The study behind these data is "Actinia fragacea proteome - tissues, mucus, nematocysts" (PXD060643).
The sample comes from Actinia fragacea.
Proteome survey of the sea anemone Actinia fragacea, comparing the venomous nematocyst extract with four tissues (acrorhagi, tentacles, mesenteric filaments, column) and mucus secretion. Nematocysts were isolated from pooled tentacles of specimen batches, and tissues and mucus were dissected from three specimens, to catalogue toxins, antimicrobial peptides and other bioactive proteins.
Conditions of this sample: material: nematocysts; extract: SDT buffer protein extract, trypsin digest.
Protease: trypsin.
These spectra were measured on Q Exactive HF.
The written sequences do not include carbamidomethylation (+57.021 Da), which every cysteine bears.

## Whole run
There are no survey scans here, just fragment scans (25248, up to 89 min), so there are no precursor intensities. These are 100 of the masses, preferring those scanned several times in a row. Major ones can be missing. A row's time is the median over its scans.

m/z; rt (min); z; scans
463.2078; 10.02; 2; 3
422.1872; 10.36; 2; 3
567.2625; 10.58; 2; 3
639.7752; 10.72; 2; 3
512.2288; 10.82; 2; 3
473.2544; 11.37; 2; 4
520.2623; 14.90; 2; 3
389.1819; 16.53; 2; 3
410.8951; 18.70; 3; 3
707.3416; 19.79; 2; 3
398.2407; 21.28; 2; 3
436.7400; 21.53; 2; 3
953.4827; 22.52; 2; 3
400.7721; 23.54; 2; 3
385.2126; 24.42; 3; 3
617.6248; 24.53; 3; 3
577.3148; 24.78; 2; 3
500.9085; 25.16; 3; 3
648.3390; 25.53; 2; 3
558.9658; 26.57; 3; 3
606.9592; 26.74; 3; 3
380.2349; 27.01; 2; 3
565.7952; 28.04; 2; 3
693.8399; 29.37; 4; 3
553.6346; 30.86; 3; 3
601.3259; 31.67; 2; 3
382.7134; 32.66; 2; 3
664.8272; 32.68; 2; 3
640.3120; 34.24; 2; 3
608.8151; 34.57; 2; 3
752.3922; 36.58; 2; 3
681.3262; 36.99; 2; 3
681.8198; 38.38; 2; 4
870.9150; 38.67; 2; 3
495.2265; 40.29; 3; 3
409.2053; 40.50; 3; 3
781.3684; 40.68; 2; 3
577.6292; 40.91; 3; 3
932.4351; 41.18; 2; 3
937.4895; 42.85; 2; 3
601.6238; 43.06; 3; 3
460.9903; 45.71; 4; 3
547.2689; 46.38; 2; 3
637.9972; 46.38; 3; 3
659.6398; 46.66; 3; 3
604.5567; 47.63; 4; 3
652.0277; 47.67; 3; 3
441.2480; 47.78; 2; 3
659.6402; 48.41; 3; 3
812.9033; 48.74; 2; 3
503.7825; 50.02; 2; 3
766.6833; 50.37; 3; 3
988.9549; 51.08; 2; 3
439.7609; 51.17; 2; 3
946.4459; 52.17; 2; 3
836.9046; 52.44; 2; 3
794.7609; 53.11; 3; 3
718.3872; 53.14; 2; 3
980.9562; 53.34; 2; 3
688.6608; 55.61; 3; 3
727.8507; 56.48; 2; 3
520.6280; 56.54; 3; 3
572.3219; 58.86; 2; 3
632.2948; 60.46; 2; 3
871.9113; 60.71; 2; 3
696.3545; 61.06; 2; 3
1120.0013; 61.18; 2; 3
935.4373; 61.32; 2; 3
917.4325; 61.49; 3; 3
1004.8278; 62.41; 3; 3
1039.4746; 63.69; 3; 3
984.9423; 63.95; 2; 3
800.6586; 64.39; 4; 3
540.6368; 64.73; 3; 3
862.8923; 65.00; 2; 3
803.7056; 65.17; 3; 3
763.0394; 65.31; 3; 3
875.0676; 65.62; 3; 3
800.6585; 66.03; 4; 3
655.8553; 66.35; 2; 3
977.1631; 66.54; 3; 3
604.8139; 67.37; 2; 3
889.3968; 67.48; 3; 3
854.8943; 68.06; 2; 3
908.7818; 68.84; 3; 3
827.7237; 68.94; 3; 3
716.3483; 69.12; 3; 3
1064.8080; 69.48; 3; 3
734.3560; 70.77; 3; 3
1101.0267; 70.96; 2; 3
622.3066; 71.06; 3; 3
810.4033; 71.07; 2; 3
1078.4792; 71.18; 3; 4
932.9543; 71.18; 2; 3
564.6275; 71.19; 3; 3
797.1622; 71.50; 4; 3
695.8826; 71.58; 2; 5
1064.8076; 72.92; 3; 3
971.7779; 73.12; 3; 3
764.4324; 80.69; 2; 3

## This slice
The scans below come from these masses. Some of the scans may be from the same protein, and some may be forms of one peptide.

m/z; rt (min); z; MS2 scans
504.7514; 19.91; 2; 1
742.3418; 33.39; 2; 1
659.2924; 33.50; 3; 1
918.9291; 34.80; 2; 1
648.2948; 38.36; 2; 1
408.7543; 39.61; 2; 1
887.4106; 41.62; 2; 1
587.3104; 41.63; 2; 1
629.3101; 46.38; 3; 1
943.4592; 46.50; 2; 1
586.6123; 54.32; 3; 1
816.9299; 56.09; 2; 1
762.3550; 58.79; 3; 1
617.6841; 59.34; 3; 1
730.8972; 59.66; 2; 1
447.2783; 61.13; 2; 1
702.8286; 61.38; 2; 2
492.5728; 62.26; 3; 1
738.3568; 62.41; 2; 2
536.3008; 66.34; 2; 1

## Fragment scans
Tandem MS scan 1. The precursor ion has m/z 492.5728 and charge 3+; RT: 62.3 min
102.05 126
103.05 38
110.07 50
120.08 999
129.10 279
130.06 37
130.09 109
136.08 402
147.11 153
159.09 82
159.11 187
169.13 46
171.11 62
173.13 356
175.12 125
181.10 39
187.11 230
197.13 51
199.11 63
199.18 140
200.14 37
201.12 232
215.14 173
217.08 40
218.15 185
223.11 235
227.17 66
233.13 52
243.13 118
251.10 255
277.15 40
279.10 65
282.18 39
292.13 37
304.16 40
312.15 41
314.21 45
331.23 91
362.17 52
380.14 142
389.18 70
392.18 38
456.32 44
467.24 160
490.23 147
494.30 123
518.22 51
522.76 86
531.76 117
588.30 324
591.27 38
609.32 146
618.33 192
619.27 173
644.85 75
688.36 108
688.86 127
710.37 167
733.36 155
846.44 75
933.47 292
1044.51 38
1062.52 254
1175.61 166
Identified fragments: y1 +K 147.11 | y2 +A 218.15 | y3 +L 331.23 | y4 +Y 494.30 | y5 +D 609.32 | y6 +T 710.37 | b2 +TP 199.11 | b3 +Y 362.17 | b4 +Q 490.23 | b5 +E 619.27 | y1-H2O 129.10 | y1-NH3 130.09 | y2-H2O 200.14 | y2-NH3 201.12 | y3-NH3 314.21 | b2-H2O 181.10 | a2 171.11 | a5 591.27 | internal TDY 380.14 | internal PYQ 389.18 | internal DYL 392.18 | internal PYQE 518.22 | imm. E 102.05 | imm. F 120.08 | imm. Y 136.08
Leading candidate: TPYQEFTDYLAK 0.99
Source protein: Small ribosomal subunit protein uS5 (LOC116291172, A0A6P8HCJ6, Actinia tenebrosa)
Probable co-eluting peptide: VSILESLDKWER [z=3] - y1 175.12 | b2 187.11 | y2 304.16 | y4 618.33 | y5 733.36 | y6 846.44 | y7 933.47 | y8 1062.52 | y9 1175.61

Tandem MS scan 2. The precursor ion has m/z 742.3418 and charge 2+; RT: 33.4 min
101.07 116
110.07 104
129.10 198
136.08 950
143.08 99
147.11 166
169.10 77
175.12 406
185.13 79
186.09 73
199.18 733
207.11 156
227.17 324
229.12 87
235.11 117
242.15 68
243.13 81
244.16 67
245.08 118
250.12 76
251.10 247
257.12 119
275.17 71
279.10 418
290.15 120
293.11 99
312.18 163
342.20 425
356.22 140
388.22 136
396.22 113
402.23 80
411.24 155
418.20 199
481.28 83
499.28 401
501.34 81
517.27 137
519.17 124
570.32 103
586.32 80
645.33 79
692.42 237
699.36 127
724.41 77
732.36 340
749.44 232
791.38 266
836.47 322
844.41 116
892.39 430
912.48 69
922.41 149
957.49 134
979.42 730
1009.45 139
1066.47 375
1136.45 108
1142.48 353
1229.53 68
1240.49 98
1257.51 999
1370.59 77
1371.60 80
Identified fragments: y1 +R 175.12 | y2 +D 290.15 | y3 +Q 418.20 | y4 +V 517.27 | y5 +Q 645.33 | y6 +S 732.36 | y7 +C 892.39 | y8 +S 979.42 | y9 +Y 1142.48 | y10 +D 1257.51 | y11 +L 1370.59 | b2 +IL 227.17 | b3 +D 342.20 | y10-NH3 1240.49 | a2 199.18 | internal LD 229.12 | internal YS 251.10 | imm. Q 101.07 | imm. Y 136.08 | y11 M+1 1371.60
Leading candidate: ILDYSCSQVQDR 0.90
Source protein: ubiquitinyl hydrolase 1 (LOC116286800, A0A6P8H1G3, Actinia tenebrosa)
Probable co-eluting peptide: YDYENVEAPPASK [z=2] - y1 147.11 | b2 279.10 | y4 402.23 | y5 499.28 | y6 570.32 | y7 699.36 | y9 912.48

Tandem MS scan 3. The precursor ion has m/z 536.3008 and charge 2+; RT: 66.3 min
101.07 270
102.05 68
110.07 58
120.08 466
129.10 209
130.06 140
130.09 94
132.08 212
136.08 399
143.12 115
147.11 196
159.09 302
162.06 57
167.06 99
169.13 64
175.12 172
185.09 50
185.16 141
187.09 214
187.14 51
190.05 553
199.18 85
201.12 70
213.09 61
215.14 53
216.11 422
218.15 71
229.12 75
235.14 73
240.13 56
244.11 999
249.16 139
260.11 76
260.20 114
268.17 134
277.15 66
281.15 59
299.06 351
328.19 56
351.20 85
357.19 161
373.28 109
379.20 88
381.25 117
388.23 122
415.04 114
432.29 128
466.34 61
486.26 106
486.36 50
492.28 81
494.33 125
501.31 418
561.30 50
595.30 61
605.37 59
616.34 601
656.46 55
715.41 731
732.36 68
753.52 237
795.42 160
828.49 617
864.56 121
Identified fragments: y1 +R 175.12 | y3 +VN 388.23 | y4 +L 501.31 | y5 +D 616.34 | y6 +V 715.41 | y7 +L 828.49 | b2 +GW 244.11 | b3 +L 357.19 | a2 216.11 | internal LVD 328.19 | imm. W 159.09
Leading candidate: GWLVDLVNR 0.99
Source protein: ubiquitinyl hydrolase 1 (LOC116286800, A0A6P8H1G3, Actinia tenebrosa)

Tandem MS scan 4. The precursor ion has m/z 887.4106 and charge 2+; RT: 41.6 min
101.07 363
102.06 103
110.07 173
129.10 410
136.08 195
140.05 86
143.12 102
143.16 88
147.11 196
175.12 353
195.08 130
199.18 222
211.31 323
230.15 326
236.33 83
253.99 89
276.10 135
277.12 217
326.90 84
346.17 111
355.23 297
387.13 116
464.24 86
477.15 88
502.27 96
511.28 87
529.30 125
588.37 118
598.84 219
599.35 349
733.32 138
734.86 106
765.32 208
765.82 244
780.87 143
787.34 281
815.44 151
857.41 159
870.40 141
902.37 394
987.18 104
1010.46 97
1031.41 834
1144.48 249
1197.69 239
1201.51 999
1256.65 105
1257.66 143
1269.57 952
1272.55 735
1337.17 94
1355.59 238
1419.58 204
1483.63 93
Identified fragments: y1 +R 175.12 | y4 +TST 464.24 | y6 +CY 787.34 | y7 +D 902.37 | y8 +E 1031.41 | y9 +I 1144.48 | y10 +G 1201.51 | y11 +A 1272.55 | y12 +M(ox) 1419.58 | b3 +LLQ 355.23 | b4 +M(ox) 502.27 | y3-NH3 346.17 | y12-CH4SO 1355.59 | y13-H2O^2 765.32 | y13-NH3^2 765.82 | a2 199.18 | internal QM(ox) 276.10 | imm. Q 101.07 | imm. E 102.06 | imm. Y 136.08
Leading candidate: LLQM(ox)AGIEDCYTSTR 0.99
Source protein: Small ribosomal subunit protein uS5 (LOC116291172, A0A6P8HCJ6, Actinia tenebrosa)

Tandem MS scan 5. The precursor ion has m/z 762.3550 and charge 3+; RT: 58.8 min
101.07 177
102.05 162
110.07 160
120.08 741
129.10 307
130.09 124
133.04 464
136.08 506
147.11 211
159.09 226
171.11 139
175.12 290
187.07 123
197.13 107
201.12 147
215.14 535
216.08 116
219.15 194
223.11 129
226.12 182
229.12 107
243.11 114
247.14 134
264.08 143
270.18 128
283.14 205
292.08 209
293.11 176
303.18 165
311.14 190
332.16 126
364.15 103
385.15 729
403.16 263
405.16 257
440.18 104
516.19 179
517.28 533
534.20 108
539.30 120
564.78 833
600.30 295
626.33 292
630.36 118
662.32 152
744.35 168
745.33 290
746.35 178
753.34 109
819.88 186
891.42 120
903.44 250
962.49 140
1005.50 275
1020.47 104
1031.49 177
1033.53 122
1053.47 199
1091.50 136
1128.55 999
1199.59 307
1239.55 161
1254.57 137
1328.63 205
Identified fragments: y1 +R 175.12 | y2 +Q 303.18 | y4 +HV 539.30 | y5 +S 626.33 | y7 +NY 903.44 | y8 +Q 1031.49 | y9 +P 1128.55 | y9^2 564.78 | y10 +A 1199.59 | y10^2 600.30 | y11 +E 1328.63 | y12^2 +Y 746.35 | y13^2 +F 819.88 | b3 +EIC 403.16 | b4 +M 534.20 | b3-H2O 385.15 | b4-H2O 516.19 | a1 102.05 | a2 215.14 | internal PQ 226.12 | internal QN 243.11 | internal CM-CO 264.08 | internal FY-CO 283.14 | internal CM 292.08 | internal YE 293.11 | internal FY 311.14 | internal YEA 364.15 | internal ICM 405.16 | internal FYE 440.18 | imm. Q 101.07 | imm. H 110.07 | imm. F 120.08 | imm. C(cam) 133.04 | imm. Y 136.08
Leading candidate: EICMLFYEAPQNYSHVQR 0.99
Source protein: ubiquitinyl hydrolase 1 (LOC116286800, A0A6P8H1G3, Actinia tenebrosa)

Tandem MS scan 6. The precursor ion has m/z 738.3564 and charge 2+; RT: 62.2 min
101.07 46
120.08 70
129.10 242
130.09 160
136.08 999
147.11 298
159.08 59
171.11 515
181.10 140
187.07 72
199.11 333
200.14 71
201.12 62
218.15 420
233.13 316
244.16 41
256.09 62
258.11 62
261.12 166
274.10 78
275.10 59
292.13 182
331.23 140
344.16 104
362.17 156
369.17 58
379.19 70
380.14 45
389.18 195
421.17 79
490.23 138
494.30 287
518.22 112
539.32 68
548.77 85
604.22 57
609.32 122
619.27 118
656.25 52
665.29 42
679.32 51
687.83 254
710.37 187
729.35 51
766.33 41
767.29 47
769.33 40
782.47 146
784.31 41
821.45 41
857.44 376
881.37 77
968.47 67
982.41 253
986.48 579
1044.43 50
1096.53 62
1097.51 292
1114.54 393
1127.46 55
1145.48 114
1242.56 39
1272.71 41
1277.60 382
The same neutral mass as scan 1, in a different charge state and at about the same time. Shared peaks include that scan's b4, b5, y1, y2, y3, y4, y5 and y6.
Identified fragments: y1 +K 147.11 | y2 +A 218.15 | y3 +L 331.23 | y4 +Y 494.30 | y5 +D 609.32 | y6 +T 710.37 | y7 +F 857.44 | y8 +E 986.48 | y9 +Q 1114.54 | y10 +Y 1277.60 | y11^2 +P 687.83 | b2 +TP 199.11 | b3 +Y 362.17 | b4 +Q 490.23 | b5 +E 619.27 | b6 +F 766.33 | b8 +TD 982.41 | b9 +Y 1145.48 | y1-H2O 129.10 | y1-NH3 130.09 | y2-H2O 200.14 | y2-NH3 201.12 | y8-H2O 968.47 | y9-H2O 1096.53 | y9-NH3 1097.51 | y9-H2O^2 548.77 | y11-NH3^2 679.32 | b2-H2O 181.10 | b3-H2O 344.16 | b9-H2O 1127.46 | a2 171.11 | precursor-H2O^2 729.35 | internal PY-CO 233.13 | internal QE 258.11 | internal PY 261.12 | internal YQ 292.13 | internal TDY 380.14 | internal PYQ 389.18 | internal YQE 421.17 | internal PYQE 518.22 | internal PYQEF 665.29 | imm. Q 101.07 | imm. F 120.08 | imm. Y 136.08
Leading candidate: TPYQEFTDYLAK 0.99
Source protein: Small ribosomal subunit protein uS5 (LOC116291172, A0A6P8HCJ6, Actinia tenebrosa)

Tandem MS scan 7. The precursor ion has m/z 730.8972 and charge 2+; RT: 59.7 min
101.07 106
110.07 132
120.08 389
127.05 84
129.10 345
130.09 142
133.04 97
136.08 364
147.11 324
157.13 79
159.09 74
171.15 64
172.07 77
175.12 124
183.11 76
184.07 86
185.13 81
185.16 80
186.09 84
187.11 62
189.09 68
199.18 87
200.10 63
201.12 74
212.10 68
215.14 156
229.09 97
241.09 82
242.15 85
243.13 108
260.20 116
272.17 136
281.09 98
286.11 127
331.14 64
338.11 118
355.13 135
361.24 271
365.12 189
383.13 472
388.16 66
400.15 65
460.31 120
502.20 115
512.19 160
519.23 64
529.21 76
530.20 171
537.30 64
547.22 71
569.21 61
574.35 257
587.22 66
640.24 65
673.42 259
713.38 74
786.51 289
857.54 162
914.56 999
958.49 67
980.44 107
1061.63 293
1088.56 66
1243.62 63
Identified fragments: y1 +K 147.11 | y2 +L 260.20 | y3 +T 361.24 | y4 +V 460.31 | y5 +N 574.35 | y6 +V 673.42 | y7 +L 786.51 | y8 +A 857.54 | y9 +G 914.56 | y10 +F 1061.63 | b3 +GGG 172.07 | b4 +G 229.09 | b5 +G 286.11 | b6 +N 400.15 | b7 +F 547.22 | y1-H2O 129.10 | y1-NH3 130.09 | b6-NH3 383.13 | b7-H2O 529.21 | b7-NH3 530.20 | b8-NH3 587.22 | a7 519.23 | internal AL-CO 157.13 | internal VT-H2O 183.11 | internal AL 185.13 | internal VT 201.12 | internal TL 215.14 | internal GAL 242.15 | imm. F 120.08
Leading candidate: GGGGGNFGALVNVTLK 0.99
Source protein: Uncharacterized protein LOC116298900 (LOC116298900, A0A6P8I7V3, Actinia tenebrosa)

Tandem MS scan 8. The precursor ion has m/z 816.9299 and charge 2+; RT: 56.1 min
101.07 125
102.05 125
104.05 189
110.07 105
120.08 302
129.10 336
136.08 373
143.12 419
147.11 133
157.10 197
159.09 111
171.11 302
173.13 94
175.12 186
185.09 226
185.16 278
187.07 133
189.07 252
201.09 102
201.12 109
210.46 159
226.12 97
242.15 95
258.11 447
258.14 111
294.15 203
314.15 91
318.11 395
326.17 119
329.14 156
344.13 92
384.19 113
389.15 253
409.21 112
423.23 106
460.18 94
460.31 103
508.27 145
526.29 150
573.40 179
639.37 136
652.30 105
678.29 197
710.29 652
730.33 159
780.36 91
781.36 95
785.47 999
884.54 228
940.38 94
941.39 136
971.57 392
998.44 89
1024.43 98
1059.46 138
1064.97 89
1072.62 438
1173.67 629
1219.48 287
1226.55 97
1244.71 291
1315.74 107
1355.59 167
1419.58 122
Identified fragments: y1 +K 147.11 | y4 +TVI 460.31 | y5 +L 573.40 | y7 +PD 785.47 | y8 +V 884.54 | y9 +S 971.57 | y10 +T 1072.62 | y11 +T 1173.67 | y12 +A 1244.71 | y13 +A 1315.74 | b2 +MG 189.07 | b3 +E 318.11 | b4 +A 389.15 | b5 +A 460.18 | y1-H2O 129.10 | internal GEA 258.11 | internal PDL 326.17 | internal GEAA 329.14 | internal PDLTV 526.29 | internal PDLTVI 639.37 | imm. E 102.05 | imm. M 104.05
Leading candidate: MGEAATTSVPDLTVIK 0.99
Source protein: ubiquitinyl hydrolase 1 (LOC116286800, A0A6P8H1G3, Actinia tenebrosa)

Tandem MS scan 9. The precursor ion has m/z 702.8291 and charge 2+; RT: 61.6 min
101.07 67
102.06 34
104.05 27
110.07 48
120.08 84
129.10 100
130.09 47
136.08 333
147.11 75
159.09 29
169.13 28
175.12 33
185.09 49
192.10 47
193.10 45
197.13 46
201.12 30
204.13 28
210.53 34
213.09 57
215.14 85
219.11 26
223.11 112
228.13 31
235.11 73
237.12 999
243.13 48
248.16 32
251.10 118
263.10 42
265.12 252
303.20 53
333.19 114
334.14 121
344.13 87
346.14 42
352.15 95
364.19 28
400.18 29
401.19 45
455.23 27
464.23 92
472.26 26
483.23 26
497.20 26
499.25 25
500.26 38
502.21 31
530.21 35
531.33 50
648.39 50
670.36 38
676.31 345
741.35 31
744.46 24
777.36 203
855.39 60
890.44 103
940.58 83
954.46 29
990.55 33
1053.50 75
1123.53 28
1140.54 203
Identified fragments: y1 +K 147.11 | y2 +W 333.19 | y3 +M 464.23 | y5 +PD 676.31 | y6 +T 777.36 | y7 +L 890.44 | y8 +Y 1053.50 | y9 +S 1140.54 | b2 +TY 265.12 | b3 +S 352.15 | y1-H2O 129.10 | y1-NH3 130.09 | b3-H2O 334.14 | b4-H2O 497.20 | a2 237.12 | internal PD-CO 185.09 | internal LT-H2O 197.13 | internal PD 213.09 | internal LT 215.14 | internal YS-CO 223.11 | internal YS 251.10 | internal PDM 344.13 | internal SYL 364.19 | internal PDMW 530.21 | imm. M 104.05 | imm. Y 136.08 | imm. W 159.09
Leading candidate: TYSYLTPDMWK 0.99
Source protein: Small ribosomal subunit protein uS5 (LOC116291172, A0A6P8HCJ6, Actinia tenebrosa)

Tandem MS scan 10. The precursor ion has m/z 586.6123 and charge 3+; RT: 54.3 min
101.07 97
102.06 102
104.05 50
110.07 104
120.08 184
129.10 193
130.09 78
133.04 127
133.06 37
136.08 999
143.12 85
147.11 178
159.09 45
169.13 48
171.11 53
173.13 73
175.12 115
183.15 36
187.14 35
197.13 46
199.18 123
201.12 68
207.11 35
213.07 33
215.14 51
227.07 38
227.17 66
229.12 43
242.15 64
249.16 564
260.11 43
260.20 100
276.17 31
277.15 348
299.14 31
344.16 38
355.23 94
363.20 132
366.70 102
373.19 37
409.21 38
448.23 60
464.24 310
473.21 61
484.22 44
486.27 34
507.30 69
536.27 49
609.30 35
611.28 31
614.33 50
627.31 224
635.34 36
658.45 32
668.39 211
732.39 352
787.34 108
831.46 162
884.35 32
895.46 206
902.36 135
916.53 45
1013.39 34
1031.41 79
Against scan 4, this peptide measures about 15.99 Da lighter. The peaks in common include scan 4's b3, y1, y4, y6, y7 and y8. Shifted by that mass: scan 4's b4 to 486.27.
Identified fragments: y1 +R 175.12 | y2 +T 276.17 | y3 +S 363.20 | y4 +T 464.24 | y5 +Y 627.31 | y6 +C 787.34 | y7 +D 902.36 | y8 +E 1031.41 | b2 +LL 227.17 | b3 +Q 355.23 | b4 +M 486.27 | b6 +AG 614.33 | y5-H2O 609.30 | y7-H2O 884.35 | y8-H2O 1013.39 | a2 199.18 | internal AGI 242.15 | internal MAG 260.11 | internal LQM 373.19 | imm. Q 101.07 | imm. E 102.06 | imm. M 104.05 | imm. C(cam) 133.04 | imm. Y 136.08
Leading candidate: LLQMAGIEDCYTSTR 0.99
Source protein: Small ribosomal subunit protein uS5 (LOC116291172, A0A6P8HCJ6, Actinia tenebrosa)

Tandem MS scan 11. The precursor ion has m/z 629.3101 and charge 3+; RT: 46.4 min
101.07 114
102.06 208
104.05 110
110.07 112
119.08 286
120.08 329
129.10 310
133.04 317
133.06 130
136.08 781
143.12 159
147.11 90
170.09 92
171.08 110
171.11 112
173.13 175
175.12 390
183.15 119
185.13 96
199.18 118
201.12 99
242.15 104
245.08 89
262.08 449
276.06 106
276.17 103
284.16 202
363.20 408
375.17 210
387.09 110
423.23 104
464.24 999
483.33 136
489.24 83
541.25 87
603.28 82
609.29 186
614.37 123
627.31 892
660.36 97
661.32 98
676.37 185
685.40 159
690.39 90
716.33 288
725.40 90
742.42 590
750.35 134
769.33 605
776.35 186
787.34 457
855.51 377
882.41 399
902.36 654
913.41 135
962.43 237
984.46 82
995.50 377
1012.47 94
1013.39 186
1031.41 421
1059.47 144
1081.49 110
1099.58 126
Compared with scan 10, this peptide measures about 128.09 Da heavier. Recurring here: that scan's y1, y2, y3, y4, y5, y6, y7 and y8. Shifted by that mass: that scan's b3 to 483.33 (b4 here), b4 to 614.37 (b5 here), b6 to 742.42 (b7 here).
Identified fragments: y1 +R 175.12 | y2 +T 276.17 | y3 +S 363.20 | y4 +T 464.24 | y5 +Y 627.31 | y6 +C 787.34 | y7 +D 902.36 | y8 +E 1031.41 | b4 483.33 | b5 +M 614.37 | b6 +A 685.40 | b7 +G 742.42 | b8 +I 855.51 | b10 +ED 1099.58 | y5-H2O 609.29 | y6-H2O 769.33 | y8-H2O 1013.39 | b7-NH3 725.40 | internal GI-CO 143.12 | internal GI 171.11 | internal LQ 242.15 | internal ED 245.08 | internal DC 276.06 | imm. Q 101.07 | imm. E 102.06 | imm. M 104.05 | imm. C(cam) 133.04 | imm. Y 136.08
Leading candidate: KLLQMAGIEDCYTSTR 0.99
Source protein: Small ribosomal subunit protein uS5 (LOC116291172, A0A6P8HCJ6, Actinia tenebrosa)

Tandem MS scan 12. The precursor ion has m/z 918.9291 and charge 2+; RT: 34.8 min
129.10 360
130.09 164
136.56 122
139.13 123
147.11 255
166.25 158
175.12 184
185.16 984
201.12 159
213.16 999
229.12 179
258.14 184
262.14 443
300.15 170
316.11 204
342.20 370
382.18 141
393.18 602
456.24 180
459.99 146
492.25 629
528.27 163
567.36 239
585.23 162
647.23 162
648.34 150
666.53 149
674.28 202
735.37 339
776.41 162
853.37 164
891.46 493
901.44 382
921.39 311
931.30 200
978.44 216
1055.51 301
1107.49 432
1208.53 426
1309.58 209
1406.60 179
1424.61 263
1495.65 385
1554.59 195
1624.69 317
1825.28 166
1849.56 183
Identified fragments: y1 +K 147.11 | y2 +D 262.14 | y3 +M 393.18 | y4 +V 492.25 | y6 +GV 648.34 | y7 +S 735.37 | y9 +DQ 978.44 | y10 +E 1107.49 | y11 +T 1208.53 | y12 +T 1309.58 | y13 +D 1424.61 | y14 +A 1495.65 | y15 +E 1624.69 | b2 +IV 213.16 | b3 +E 342.20 | b5 +AD 528.27 | y1-H2O 129.10 | y1-NH3 130.09 | y13-H2O 1406.60 | y16-H2O^2 853.37 | a2 185.16 | internal VE-CO 201.12 | internal VE 229.12 | internal VEA 300.15 | internal EAD 316.11
Leading candidate: IVEADTTEDQSGVVMDK 0.99
Source protein: Sodium/potassium-transporting ATPase subunit alpha (LOC116291703, A0A6P8HIS4, Actinia tenebrosa)

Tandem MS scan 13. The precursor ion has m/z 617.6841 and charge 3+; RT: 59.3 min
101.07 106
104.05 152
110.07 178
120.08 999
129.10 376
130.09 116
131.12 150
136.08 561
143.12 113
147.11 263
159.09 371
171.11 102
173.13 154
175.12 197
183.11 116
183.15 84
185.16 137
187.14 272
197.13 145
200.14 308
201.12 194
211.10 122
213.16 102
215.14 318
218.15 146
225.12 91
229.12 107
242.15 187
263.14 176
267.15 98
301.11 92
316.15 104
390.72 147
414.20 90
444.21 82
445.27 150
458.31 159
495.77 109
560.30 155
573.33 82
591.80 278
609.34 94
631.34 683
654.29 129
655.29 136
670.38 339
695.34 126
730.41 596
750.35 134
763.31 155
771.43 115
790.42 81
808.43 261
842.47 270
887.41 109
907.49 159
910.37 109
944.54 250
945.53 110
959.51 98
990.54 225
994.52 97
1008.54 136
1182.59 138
Identified fragments: y1 +K 147.11 | y2 +A 218.15 | y4 +NL 445.27 | y5 +D 560.30 | y6 +A 631.34 | y7 +V 730.41 | y9 +TL 944.54 | b2 +LQ 242.15 | b6 695.34 | b7 +L 808.43 | b8 +V 907.49 | b9 +T 1008.54 | y1-H2O 129.10 | y1-NH3 130.09 | y2-H2O 200.14 | y2-NH3 201.12 | b2-NH3 225.12 | b7-H2O 790.42 | b9-H2O 990.54 | b9-H2O^2 495.77 | internal ADN 301.11 | internal ADNL 414.20 | imm. Q 101.07 | imm. H 110.07
Leading candidate: LQQTHSLVTLVADNLAK 0.99
Source protein: ubiquitinyl hydrolase 1 (LOC116286800, A0A6P8H1G3, Actinia tenebrosa)

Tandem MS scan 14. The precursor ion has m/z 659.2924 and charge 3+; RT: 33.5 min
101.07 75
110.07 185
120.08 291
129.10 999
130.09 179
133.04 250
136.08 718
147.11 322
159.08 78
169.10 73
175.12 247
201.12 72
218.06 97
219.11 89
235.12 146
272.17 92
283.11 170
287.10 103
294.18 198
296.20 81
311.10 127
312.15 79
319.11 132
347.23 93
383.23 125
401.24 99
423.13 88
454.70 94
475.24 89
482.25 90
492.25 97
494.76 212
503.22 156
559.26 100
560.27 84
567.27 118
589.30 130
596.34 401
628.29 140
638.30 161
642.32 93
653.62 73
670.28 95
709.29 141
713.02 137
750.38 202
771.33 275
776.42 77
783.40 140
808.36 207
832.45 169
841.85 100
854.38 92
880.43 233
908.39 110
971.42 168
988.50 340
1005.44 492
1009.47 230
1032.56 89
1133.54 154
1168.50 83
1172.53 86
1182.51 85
Identified fragments: -
Leading candidate: unknown
Part of the spectrum fits: M(ox)YEELYYHR [z=2] - y1 175.12 | b2 311.10 | y3 475.24 | y4 638.30 | y6 880.43 | y7 1009.47 | y8 1172.53

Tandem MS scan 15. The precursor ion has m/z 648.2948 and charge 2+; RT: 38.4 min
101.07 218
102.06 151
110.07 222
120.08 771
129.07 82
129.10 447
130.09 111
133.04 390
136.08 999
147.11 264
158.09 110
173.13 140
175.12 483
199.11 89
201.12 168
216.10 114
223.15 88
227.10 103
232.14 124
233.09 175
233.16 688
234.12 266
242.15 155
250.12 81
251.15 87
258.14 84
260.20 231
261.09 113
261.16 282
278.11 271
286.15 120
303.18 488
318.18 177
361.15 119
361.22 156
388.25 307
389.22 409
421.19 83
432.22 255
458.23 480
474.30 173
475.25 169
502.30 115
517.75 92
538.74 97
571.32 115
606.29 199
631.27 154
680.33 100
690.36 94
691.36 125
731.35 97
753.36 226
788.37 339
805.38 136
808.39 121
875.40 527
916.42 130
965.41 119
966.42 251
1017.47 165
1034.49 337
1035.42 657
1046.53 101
Identified fragments: y1 +R 175.12 | y2 +G 232.14 | y4 +PE 458.23 | y5 +L 571.32 | y6 +C 731.35 | y7 +G 788.37 | y8 +S 875.40 | y9 +C 1035.42 | b2 +FL 261.16 | b3 +C 421.19 | y1-NH3 158.09 | a2 233.16 | imm. E 102.06 | imm. F 120.08 | imm. C(cam) 133.04
Leading candidate: FLCSGCLPEGR 0.99
Source protein: Uncharacterized protein LOC116308656 (LOC116308656, A0A6P8JF41, Actinia tenebrosa)

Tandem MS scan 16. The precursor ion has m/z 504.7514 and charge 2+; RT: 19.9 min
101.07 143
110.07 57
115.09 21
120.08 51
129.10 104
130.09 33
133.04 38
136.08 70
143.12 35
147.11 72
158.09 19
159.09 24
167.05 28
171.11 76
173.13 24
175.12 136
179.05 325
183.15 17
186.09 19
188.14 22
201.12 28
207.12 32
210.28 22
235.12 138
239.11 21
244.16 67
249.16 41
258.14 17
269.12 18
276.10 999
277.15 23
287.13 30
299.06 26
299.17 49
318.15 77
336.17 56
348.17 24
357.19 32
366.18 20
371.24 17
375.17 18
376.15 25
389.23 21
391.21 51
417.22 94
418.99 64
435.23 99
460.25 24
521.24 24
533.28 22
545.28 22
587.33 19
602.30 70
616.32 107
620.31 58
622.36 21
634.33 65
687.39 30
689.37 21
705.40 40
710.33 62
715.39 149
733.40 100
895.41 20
Identified fragments: y1 +C 179.05 | y2 +P 276.10 | y3 +V 375.17 | y6 +PHT 710.33 | y8 +GQ 895.41 | b2 +LG 171.11 | b3 +Q 299.17 | b5 +PH 533.28 | b6 +T 634.33 | b7 +V 733.40 | b6-H2O 616.32 | b7-H2O 715.39 | a2 143.12 | a7 705.40 | internal GQ-CO 158.09 | internal TV-CO 173.13 | internal GQ 186.09 | internal TV 201.12 | internal PH-CO 207.12 | internal PH 235.12 | internal HT 239.11 | internal PHT-H2O 318.15 | internal PHT 336.17 | internal PHTV 435.23 | imm. Q 101.07 | imm. H 110.07 | imm. C(cam) 133.04
Leading candidate: LGQPHTVPC 0.99
Source protein: Small ribosomal subunit protein uS5 (LOC116291172, A0A6P8HCJ6, Actinia tenebrosa)

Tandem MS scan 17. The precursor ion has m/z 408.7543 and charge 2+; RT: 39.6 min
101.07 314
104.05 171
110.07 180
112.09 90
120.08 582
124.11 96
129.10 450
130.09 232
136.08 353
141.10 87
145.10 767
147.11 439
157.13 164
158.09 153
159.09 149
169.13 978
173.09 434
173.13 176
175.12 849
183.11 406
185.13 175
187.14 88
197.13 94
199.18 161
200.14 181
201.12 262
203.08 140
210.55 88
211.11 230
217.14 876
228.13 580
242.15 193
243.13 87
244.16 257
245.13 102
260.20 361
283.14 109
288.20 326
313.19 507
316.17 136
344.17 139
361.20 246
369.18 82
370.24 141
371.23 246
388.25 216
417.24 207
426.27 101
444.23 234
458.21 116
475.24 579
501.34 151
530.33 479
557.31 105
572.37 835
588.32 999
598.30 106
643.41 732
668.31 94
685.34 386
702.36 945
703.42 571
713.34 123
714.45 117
Identified fragments: y1 +K 147.11 | y2 +L 260.20 | y3 +Q 388.25 | y4 +I 501.34 | y5 +A 572.37 | b2 +IM 245.13 | b3 +A 316.17 | b5 +IQ 557.31 | y1-H2O 129.10 | y1-NH3 130.09 | y3-H2O 370.24 | y3-NH3 371.23 | a2 217.14 | internal AIQ 313.19 | internal AIQL 426.27 | internal MAIQ 444.23 | imm. Q 101.07 | imm. M 104.05
Leading candidate: IMAIQLK 0.99
Source protein: ubiquitinyl hydrolase 1 (LOC116286800, A0A6P8H1G3, Actinia tenebrosa)

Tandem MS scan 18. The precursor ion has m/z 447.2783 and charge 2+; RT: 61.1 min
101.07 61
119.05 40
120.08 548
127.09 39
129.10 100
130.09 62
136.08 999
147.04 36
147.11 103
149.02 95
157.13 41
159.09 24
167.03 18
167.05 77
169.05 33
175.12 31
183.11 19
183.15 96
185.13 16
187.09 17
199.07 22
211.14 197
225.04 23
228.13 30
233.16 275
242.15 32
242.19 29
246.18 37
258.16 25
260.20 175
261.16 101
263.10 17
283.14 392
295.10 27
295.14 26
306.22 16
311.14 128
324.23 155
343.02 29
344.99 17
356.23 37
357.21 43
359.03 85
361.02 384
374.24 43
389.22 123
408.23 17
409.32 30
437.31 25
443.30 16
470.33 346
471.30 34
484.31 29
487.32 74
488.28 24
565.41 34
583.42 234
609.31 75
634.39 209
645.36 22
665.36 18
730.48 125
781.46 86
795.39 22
Identified fragments: y1 +K 147.11 | y2 +I 260.20 | y4 +PI 470.33 | y5 +L 583.42 | y6 +F 730.48 | b2 +YF 311.14 | y1-H2O 129.10 | y1-NH3 130.09 | y2-H2O 242.19 | a2 283.14 | internal LP-CO 183.15 | internal LP 211.14 | internal LPI 324.23 | internal LPII 437.31 | internal FLPI 471.30 | imm. F 120.08 | imm. Y 136.08
Leading candidate: YFLPIIK 0.99
Source protein: ubiquitinyl hydrolase 1 (LOC116286800, A0A6P8H1G3, Actinia tenebrosa)
Probable co-eluting peptide: LFFLQVK [z=2] - y2 246.18 | b2 261.16 | y3 374.24 | b3 408.23 | y4 487.32 | y5 634.39 | y6 781.46

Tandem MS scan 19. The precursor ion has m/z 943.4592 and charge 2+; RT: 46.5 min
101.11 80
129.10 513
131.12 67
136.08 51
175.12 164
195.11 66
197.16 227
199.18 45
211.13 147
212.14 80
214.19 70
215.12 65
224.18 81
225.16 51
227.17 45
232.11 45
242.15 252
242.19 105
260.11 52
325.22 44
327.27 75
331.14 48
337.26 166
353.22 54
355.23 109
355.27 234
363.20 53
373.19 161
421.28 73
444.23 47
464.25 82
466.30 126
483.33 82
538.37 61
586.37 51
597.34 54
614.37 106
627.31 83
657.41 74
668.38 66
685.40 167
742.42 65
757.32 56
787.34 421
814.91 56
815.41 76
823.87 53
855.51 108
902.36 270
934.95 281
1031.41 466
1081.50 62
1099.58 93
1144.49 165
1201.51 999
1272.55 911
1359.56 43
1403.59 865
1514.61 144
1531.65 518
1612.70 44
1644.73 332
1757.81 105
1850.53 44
The same neutral mass as scan 11, at another charge and at about the same time. The peaks in common include that scan's b10, y1, y3, y4, y5, y6, y7 and y8.
Identified fragments: y1 +R 175.12 | y3 +ST 363.20 | y4 +T 464.25 | y5 +Y 627.31 | y6 +C 787.34 | y7 +D 902.36 | y8 +E 1031.41 | y9 +I 1144.49 | y10 +G 1201.51 | y11 +A 1272.55 | y12 +M 1403.59 | y13 +Q 1531.65 | y14 +L 1644.73 | y15 +L 1757.81 | b2 +KL 242.19 | b3 +L 355.27 | b4 +Q 483.33 | b5 +M 614.37 | b6 +A 685.40 | b7 +G 742.42 | b8 +I 855.51 | b10 +ED 1099.58 | y13-NH3 1514.61 | y13-H2O^2 757.32 | b2-H2O 224.18 | b2-NH3 225.16 | b3-H2O 337.26 | b4-NH3 466.30 | b5-NH3 597.34 | b6-NH3 668.38 | a1 101.11 | a2 214.19 | a3 327.27 | a5 586.37 | a6 657.41 | precursor-NH3^2 934.95 | internal LL-CO 199.18 | internal LL 227.17 | internal QM-CO 232.11 | internal LQ 242.15 | internal QM 260.11 | internal QMA 331.14 | internal LLQ 355.23 | internal LQM 373.19 | internal LQMA 444.23 | imm. Y 136.08
Leading candidate: KLLQMAGIEDCYTSTR 0.99
Source protein: Small ribosomal subunit protein uS5 (LOC116291172, A0A6P8HCJ6, Actinia tenebrosa)

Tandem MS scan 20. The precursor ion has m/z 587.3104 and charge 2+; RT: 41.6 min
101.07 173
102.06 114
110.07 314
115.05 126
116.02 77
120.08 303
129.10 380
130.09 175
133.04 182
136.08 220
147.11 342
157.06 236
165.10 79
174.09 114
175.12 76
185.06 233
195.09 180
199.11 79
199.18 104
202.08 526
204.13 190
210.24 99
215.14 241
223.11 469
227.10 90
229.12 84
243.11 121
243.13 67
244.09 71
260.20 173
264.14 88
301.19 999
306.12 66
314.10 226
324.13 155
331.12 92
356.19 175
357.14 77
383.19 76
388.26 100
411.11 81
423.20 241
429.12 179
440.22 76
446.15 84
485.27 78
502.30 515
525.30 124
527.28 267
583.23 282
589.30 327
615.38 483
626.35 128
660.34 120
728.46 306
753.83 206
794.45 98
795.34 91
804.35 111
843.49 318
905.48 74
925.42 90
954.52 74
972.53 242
Identified fragments: y1 +K 147.11 | y2 +L 260.20 | y3 +Q 388.26 | y4 +N 502.30 | y5 +I 615.38 | y6 +L 728.46 | y7 +D 843.49 | y8 +E 972.53 | b2 +SN 202.08 | b3 +E 331.12 | b4 +D 446.15 | y1-H2O 129.10 | y1-NH3 130.09 | y4-NH3 485.27 | y8-H2O 954.52 | b2-NH3 185.06 | b3-NH3 314.10 | b4-NH3 429.12 | a2 174.09 | internal INQ 356.19 | imm. Q 101.07 | imm. E 102.06
Leading candidate: SNEDLINQLK 0.99
Source protein: Protein-L-isoaspartate O-methyltransferase (LOC116293416, A0A6P8HNT2, Actinia tenebrosa)

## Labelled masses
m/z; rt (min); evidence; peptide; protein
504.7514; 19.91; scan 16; LGQPHTVPC; Small ribosomal subunit protein uS5 (A0A6P8HCJ6)
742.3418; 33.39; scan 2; ILDYSCSQVQDR; ubiquitinyl hydrolase 1 (A0A6P8H1G3)
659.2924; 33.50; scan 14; not assigned; -
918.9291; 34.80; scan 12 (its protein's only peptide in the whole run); IVEADTTEDQSGVVMDK; Sodium/potassium-transporting ATPase subunit alpha (A0A6P8HIS4) (rests on one peptide)
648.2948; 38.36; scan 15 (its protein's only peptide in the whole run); FLCSGCLPEGR; Uncharacterized protein LOC116308656 (A0A6P8JF41) (rests on one peptide)
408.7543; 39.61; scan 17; IMAIQLK; ubiquitinyl hydrolase 1 (A0A6P8H1G3)
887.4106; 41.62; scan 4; LLQM(ox)AGIEDCYTSTR; Small ribosomal subunit protein uS5 (A0A6P8HCJ6)
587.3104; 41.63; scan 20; SNEDLINQLK; Protein-L-isoaspartate O-methyltransferase (A0A6P8HNT2)
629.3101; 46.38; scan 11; KLLQMAGIEDCYTSTR; Small ribosomal subunit protein uS5 (A0A6P8HCJ6)
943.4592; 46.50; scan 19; KLLQMAGIEDCYTSTR; Small ribosomal subunit protein uS5 (A0A6P8HCJ6)
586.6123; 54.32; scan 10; LLQMAGIEDCYTSTR; Small ribosomal subunit protein uS5 (A0A6P8HCJ6)
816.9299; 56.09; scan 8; MGEAATTSVPDLTVIK; ubiquitinyl hydrolase 1 (A0A6P8H1G3)
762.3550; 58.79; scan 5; EICMLFYEAPQNYSHVQR; ubiquitinyl hydrolase 1 (A0A6P8H1G3)
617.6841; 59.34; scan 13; LQQTHSLVTLVADNLAK; ubiquitinyl hydrolase 1 (A0A6P8H1G3)
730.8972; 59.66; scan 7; GGGGGNFGALVNVTLK; Uncharacterized protein LOC116298900 (A0A6P8I7V3)
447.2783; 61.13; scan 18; YFLPIIK; ubiquitinyl hydrolase 1 (A0A6P8H1G3)
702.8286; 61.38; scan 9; TYSYLTPDMWK; Small ribosomal subunit protein uS5 (A0A6P8HCJ6)
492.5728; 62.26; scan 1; TPYQEFTDYLAK; Small ribosomal subunit protein uS5 (A0A6P8HCJ6)
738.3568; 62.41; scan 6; TPYQEFTDYLAK; Small ribosomal subunit protein uS5 (A0A6P8HCJ6)
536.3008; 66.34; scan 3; GWLVDLVNR; ubiquitinyl hydrolase 1 (A0A6P8H1G3)

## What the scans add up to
- Scans 1, 4, 6, 9, 10, 11, 16 and 19: 5 peptides of Small ribosomal subunit protein uS5 (LOC116291172, A0A6P8HCJ6, Actinia tenebrosa). These scans cover residues 158-166, 196-211, 231-241 and 248-259 of its 276 residues.
- Scans 2, 3, 5, 8, 13, 17 and 18: 7 peptides of ubiquitinyl hydrolase 1 (LOC116286800, A0A6P8H1G3, Actinia tenebrosa). These scans cover residues 226-234, 281-287, 542-553, 583-600, 614-630, 1234-1249 and 1800-1806 of its 2528 residues.